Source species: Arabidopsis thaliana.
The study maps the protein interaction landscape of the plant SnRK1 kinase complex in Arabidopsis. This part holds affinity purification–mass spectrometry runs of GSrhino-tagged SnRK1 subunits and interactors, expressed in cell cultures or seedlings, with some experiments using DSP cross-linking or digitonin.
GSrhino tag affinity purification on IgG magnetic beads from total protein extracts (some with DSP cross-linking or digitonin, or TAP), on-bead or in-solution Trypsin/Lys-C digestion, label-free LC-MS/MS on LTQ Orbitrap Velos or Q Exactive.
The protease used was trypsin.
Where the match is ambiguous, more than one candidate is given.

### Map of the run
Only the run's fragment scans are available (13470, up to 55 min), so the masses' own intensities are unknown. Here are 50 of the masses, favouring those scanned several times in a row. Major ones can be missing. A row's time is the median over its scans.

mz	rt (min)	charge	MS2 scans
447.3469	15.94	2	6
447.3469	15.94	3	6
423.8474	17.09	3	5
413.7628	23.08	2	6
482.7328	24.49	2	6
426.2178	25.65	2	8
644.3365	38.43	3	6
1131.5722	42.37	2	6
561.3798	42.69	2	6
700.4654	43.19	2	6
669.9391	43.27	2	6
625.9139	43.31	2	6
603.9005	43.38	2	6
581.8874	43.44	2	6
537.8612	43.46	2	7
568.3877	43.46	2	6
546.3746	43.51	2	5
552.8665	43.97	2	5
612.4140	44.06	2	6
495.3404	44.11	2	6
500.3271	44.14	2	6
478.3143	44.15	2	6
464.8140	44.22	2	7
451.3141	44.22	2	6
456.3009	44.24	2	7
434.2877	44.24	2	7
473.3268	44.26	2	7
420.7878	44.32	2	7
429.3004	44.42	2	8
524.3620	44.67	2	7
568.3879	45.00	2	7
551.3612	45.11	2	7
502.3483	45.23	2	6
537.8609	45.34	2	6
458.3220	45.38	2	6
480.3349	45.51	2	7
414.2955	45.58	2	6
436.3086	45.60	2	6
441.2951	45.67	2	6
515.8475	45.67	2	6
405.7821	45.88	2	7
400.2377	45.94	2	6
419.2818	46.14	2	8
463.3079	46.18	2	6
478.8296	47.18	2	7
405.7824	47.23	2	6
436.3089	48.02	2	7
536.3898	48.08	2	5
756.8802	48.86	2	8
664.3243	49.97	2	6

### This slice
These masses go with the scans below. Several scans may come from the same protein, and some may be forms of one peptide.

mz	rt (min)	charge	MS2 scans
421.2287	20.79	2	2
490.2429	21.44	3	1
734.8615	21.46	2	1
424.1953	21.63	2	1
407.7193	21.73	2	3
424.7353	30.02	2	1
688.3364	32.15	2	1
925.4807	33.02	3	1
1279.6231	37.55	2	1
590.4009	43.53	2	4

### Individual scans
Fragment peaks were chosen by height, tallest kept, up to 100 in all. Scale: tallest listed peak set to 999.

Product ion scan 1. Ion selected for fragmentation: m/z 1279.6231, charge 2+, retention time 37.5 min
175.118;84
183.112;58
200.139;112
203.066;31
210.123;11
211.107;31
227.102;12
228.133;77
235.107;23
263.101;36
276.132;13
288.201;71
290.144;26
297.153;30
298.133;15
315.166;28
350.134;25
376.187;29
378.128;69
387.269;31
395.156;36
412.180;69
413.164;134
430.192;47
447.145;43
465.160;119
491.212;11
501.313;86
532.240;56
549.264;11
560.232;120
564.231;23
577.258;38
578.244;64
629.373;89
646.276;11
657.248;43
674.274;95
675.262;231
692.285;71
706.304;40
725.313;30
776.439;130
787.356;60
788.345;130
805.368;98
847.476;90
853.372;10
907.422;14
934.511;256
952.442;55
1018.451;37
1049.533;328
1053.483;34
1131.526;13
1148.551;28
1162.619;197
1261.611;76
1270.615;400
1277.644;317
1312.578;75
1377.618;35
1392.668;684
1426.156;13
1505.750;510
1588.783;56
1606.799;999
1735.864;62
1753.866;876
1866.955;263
Likeliest peptide: QVSDFDLFTLDDIDSAFQNVIR
Probability: 99%
Protein: Cleavage and polyadenylation specificity factor subunit 2 (CPSF100, Q9LKF9)
Annotation: 175.118 y1+, 288.201 y2+, 387.269 y3+, 501.313 y4+, 629.373 y5+, 776.439 y6+, 847.476 y7+, 934.511 y8+, 1049.533 y9+, 1162.619 y10+, 1277.644 y11+, 1392.668 y12+, 1505.750 y13+, 1606.799 y14+, 1753.866 y15+, 1866.955 y16+, 228.133 b2+, 315.166 b3+, 430.192 b4+, 577.258 b5+, 692.285 b6+, 805.368 b7+, 952.442 b8+, 1053.483 b9+, 1588.783 y14-H2O+, 1735.864 y15-H2O+, 210.123 b2-H2O+, 211.107 b2-NH3+, 297.153 b3-H2O+, 412.180 b4-H2O+, 413.164 b4-NH3+, 560.232 b5-NH3+, 674.274 b6-H2O+, 675.262 b6-NH3+, 787.356 b7-H2O+, 788.345 b7-NH3+, 1148.551 b10-H2O+, 200.139 a2+, 549.264 a5+, 1270.615 prec-H2O++, 203.066 int. SD, 235.107 int. DF-CO, 263.101 int. DF, 276.132 int. FQ, 350.134 int. SDF, 376.187 int. FDL, 378.128 int. DFD, 465.160 int. SDFD, 491.212 int. DFDL

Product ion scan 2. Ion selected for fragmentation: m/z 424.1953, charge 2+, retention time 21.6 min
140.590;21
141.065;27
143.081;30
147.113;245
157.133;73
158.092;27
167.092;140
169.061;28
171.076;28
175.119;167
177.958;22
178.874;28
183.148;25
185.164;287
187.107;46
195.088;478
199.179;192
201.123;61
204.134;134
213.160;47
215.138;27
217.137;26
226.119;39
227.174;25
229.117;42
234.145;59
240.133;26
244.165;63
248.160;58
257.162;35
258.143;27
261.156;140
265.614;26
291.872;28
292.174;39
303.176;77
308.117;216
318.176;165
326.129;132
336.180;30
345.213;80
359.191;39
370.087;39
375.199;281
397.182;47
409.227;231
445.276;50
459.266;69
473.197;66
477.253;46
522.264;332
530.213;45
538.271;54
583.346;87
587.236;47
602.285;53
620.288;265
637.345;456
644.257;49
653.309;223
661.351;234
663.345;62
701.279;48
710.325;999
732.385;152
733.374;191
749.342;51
Likeliest peptide: HGMFGGGGK
Probability: 90%
Protein: At4g19200 (At4g19200, Q9M0L8)
Annotation: 147.113 y1+, 204.134 y2+, 261.156 y3+, 318.176 y4+, 375.199 y5+, 522.264 y6+, 653.309 y7+, 710.325 y8+, 195.088 b2+, 326.129 b3+, 473.197 b4+, 530.213 b5+, 265.614 b5++, 587.236 b6+, 644.257 b7+, 701.279 b8+, 187.107 y2-NH3+, 308.117 b3-H2O+, 167.092 a2+

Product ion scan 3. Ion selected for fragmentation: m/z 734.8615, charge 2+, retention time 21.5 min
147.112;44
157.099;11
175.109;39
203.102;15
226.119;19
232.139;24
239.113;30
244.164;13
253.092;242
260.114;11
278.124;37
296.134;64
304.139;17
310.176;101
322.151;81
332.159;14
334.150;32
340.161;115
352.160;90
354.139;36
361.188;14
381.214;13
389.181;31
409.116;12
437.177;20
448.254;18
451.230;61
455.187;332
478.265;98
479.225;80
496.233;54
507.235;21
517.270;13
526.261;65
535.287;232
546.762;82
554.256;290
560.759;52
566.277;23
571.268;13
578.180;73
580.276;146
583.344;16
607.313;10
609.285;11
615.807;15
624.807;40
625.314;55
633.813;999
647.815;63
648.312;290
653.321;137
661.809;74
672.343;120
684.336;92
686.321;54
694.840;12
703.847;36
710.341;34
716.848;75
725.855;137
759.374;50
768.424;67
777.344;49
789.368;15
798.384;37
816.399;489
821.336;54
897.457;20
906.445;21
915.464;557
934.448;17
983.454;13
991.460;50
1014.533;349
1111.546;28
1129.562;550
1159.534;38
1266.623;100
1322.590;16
Likeliest peptide: TTHDVVGSHGPAYK
Probability: 99%
Protein: a variant or close relative of Cleavage and polyadenylation specificity factor subunit 2 (CPSF100, Q9LKF9)
Annotation: 147.112 y1+, 310.176 y2+, 381.214 y3+, 478.265 y4+, 535.287 y5+, 672.343 y6+, 759.374 y7+, 816.399 y8+, 915.464 y9+, 1014.533 y10+, 1129.562 y11+, 1266.623 y12+, 633.813 y12++, 684.336 y13++, 203.102 b2+, 340.161 b3+, 455.187 b4+, 554.256 b5+, 653.321 b6+, 710.341 b7+, 991.460 b10+, 496.233 b10++, 1159.534 b12+, 580.276 b12++, 661.809 b13++, 798.384 y8-H2O+, 897.457 y9-H2O+, 1111.546 y11-H2O+, 624.807 y12-H2O++, 322.151 b3-H2O+, 437.177 b4-H2O+, 571.268 b12-H2O++, 175.109 a2+, 526.261 a5+, 725.855 prec-H2O++, 226.119 int. GPA, 239.113 int. TH, 253.092 int. HD, 332.159 int. PAY, 352.160 int. HDV, 354.139 int. THD, 389.181 int. GPAY, 451.230 int. HDVV, 625.314 y12-H2O++ 13C

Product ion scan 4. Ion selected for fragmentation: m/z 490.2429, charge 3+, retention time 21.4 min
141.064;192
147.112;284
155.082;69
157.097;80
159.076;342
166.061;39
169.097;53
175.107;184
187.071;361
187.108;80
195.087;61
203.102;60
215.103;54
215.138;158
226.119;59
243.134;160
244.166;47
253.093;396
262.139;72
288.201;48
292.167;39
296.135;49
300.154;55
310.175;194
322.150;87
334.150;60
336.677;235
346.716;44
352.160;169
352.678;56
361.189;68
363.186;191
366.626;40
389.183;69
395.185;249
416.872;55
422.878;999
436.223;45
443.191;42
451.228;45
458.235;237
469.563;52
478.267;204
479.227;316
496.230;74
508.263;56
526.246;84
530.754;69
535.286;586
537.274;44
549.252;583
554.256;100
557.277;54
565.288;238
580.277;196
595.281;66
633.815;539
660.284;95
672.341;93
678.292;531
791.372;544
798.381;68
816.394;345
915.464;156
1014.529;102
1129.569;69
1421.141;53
The same neutral mass as scan 3, in a different charge state and at about the same time. Recurring here: that scan's y4+, y5+, y6+, y8+, y9+, y10+, y11+ and y12++.
Likeliest peptide: TTHDVVGSHGPAYK
Probability: 99%
Protein: a variant or close relative of Cleavage and polyadenylation specificity factor subunit 2 (CPSF100, Q9LKF9)
Annotation: 147.112 y1+, 310.175 y2+, 478.267 y4+, 535.286 y5+, 672.341 y6+, 336.677 y6++, 816.394 y8+, 915.464 y9+, 458.235 y9++, 1014.529 y10+, 1129.569 y11+, 565.288 y11++, 633.815 y12++, 422.878 y12+++, 203.102 b2+, 554.256 b5+, 496.230 b10++, 580.277 b12++, 292.167 y2-H2O+, 798.381 y8-H2O+, 322.150 b3-H2O+, 175.107 a2+, 226.119 int. GPA, 352.160 int. HDV, 389.183 int. GPAY, 451.228 int. HDVV
Likely co-fragmented peptide: GELEADTDK, 2+, precursor 489.22. Ions: 187.071 b2+, 262.139 y2+, 300.154 b3+, 363.186 y3+, 549.252 y5+, 678.292 y6+, 791.372 y7+

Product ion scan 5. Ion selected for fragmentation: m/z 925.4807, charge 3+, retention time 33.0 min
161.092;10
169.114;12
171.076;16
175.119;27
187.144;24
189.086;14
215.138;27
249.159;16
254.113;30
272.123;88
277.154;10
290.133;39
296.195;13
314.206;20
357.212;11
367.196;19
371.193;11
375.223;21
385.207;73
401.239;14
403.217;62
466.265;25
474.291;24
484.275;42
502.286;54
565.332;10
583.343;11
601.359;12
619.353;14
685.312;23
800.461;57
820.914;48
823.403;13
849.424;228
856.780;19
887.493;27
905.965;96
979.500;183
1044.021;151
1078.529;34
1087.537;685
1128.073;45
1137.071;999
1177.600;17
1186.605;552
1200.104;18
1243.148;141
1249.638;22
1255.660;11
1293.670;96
Likeliest peptide: unassigned

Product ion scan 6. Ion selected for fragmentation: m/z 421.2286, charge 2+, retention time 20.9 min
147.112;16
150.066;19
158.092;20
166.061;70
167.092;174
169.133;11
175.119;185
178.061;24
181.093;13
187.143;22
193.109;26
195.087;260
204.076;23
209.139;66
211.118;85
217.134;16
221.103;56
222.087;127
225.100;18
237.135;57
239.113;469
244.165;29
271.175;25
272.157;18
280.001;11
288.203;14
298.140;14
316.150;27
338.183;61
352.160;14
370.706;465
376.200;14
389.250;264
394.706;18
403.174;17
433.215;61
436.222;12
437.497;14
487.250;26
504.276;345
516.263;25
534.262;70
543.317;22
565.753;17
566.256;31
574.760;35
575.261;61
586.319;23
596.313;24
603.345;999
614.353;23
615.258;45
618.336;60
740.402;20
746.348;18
Likeliest peptide: THVSELR
Probability: 60%
Competing matches: HTVSELR [15%]; another sequence or form [25%]
The peaks leave doubt about the order of one residue pair.
Annotation (first sequence): 175.119 y1+, 288.203 y2+, 504.276 y4+, 603.345 y5+, 740.402 y6+, 370.706 y6++, 239.113 b2+, 338.183 b3+, 158.092 y1-NH3+, 271.175 y2-NH3+, 487.250 y4-NH3+, 586.319 y5-NH3+, 221.103 b2-H2O+, 211.118 a2+, 209.139 int. HV-CO, 237.135 int. HV, 298.140 int. VSE-H2O, 316.150 int. VSE

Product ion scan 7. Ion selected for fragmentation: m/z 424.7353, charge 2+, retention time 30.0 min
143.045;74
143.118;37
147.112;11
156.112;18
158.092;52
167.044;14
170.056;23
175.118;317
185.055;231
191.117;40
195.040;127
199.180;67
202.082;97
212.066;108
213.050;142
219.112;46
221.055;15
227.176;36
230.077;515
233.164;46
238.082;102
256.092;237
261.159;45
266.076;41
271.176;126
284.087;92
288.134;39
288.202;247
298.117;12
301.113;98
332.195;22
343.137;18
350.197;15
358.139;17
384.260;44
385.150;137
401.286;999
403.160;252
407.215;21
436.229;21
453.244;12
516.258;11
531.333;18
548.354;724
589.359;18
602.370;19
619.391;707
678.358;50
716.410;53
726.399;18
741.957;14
Likeliest peptide: DNAFLLR
Probability: 99%
Protein: Cleavage and polyadenylation specificity factor subunit 2 (CPSF100, Q9LKF9)
Annotation: 175.118 y1+, 288.202 y2+, 401.286 y3+, 548.354 y4+, 619.391 y5+, 230.077 b2+, 301.113 b3+, 158.092 y1-NH3+, 271.176 y2-NH3+, 384.260 y3-NH3+, 531.333 y4-NH3+, 602.370 y5-NH3+, 716.410 y6-NH3+, 212.066 b2-H2O+, 213.050 b2-NH3+, 284.087 b3-NH3+, 202.082 a2+, 191.117 int. AF-CO, 199.180 int. LL-CO, 219.112 int. AF, 227.176 int. LL, 233.164 int. FL-CO, 261.159 int. FL, 332.195 int. AFL

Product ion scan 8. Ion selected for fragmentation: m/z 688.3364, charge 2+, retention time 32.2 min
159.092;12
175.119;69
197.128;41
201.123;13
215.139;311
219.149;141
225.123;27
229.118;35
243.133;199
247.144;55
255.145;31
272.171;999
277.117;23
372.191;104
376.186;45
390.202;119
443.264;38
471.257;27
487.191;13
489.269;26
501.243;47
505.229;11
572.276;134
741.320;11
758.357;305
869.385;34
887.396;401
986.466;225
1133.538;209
Likeliest peptide: EIFVEWANDPR
Probability: 99%
Protein: Cleavage and polyadenylation specificity factor subunit 2 (CPSF100, Q9LKF9)
Annotation: 175.119 y1+, 272.171 y2+, 501.243 y4+, 572.276 y5+, 758.357 y6+, 887.396 y7+, 986.466 y8+, 1133.538 y9+, 243.133 b2+, 390.202 b3+, 489.269 b4+, 255.145 y2-NH3+, 869.385 y7-H2O+, 225.123 b2-H2O+, 372.191 b3-H2O+, 471.257 b4-H2O+, 215.139 a2+, 201.123 int. VE-CO, 219.149 int. FV-CO, 229.118 int. VE, 247.144 int. FV, 376.186 int. FVE, 487.191 int. WAND, 159.092 Imm-W

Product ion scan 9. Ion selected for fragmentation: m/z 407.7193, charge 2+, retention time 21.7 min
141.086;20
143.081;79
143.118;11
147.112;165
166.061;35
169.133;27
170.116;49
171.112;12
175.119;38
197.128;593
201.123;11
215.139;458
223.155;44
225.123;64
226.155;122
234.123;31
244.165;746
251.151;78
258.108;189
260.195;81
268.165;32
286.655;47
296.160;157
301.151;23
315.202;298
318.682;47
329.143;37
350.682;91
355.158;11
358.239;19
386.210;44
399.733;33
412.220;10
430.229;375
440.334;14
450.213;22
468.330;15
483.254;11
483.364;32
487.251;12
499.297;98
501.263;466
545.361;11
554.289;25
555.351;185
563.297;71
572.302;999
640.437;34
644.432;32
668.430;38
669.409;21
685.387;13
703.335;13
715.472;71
Likeliest peptide: EIAADAPK
Probability: 99%
Protein: DEAD-box ATP-dependent RNA helicase 5 (RH5, Q9C551)
Annotation: 147.112 y1+, 244.165 y2+, 315.202 y3+, 430.229 y4+, 501.263 y5+, 572.302 y6+, 286.655 y6++, 685.387 y7+, 226.155 y2-H2O+, 412.220 y4-H2O+, 483.254 y5-H2O+, 554.289 y6-H2O+, 225.123 b2-H2O+, 296.160 b3-H2O+, 215.139 a2+, 143.081 int. AA, 258.108 int. AAD, 329.143 int. AADA, 355.158 int. ADAP

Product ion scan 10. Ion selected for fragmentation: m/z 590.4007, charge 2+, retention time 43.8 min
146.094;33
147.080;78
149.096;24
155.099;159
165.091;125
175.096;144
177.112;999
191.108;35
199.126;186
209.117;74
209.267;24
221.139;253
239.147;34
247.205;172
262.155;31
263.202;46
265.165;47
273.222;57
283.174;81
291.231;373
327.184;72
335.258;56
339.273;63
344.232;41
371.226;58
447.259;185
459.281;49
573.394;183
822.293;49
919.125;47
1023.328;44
Likeliest peptide: none found

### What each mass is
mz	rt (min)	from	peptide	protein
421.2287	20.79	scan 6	THVSELR (uncertain)	-
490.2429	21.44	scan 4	TTHDVVGSHGPAYK	a variant or close relative of CPSF100
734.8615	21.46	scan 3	TTHDVVGSHGPAYK	a variant or close relative of CPSF100
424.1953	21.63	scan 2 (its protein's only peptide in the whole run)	HGMFGGGGK	At4g19200 (Q9M0L8) (rests on one peptide)
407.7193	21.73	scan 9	EIAADAPK	RH5
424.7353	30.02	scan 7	DNAFLLR	CPSF100
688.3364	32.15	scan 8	EIFVEWANDPR	CPSF100
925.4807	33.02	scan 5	unknown	-
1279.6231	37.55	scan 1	QVSDFDLFTLDDIDSAFQNVIR	CPSF100
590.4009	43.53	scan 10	likely an ethoxylated polymer, one of a series 44.026 Da apart in neutral mass	-

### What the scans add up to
- Scans 1, 3, 4, 7 and 8: 4 peptides of Cleavage and polyadenylation specificity factor subunit 2 (CPSF100, Q9LKF9) or of its close relatives.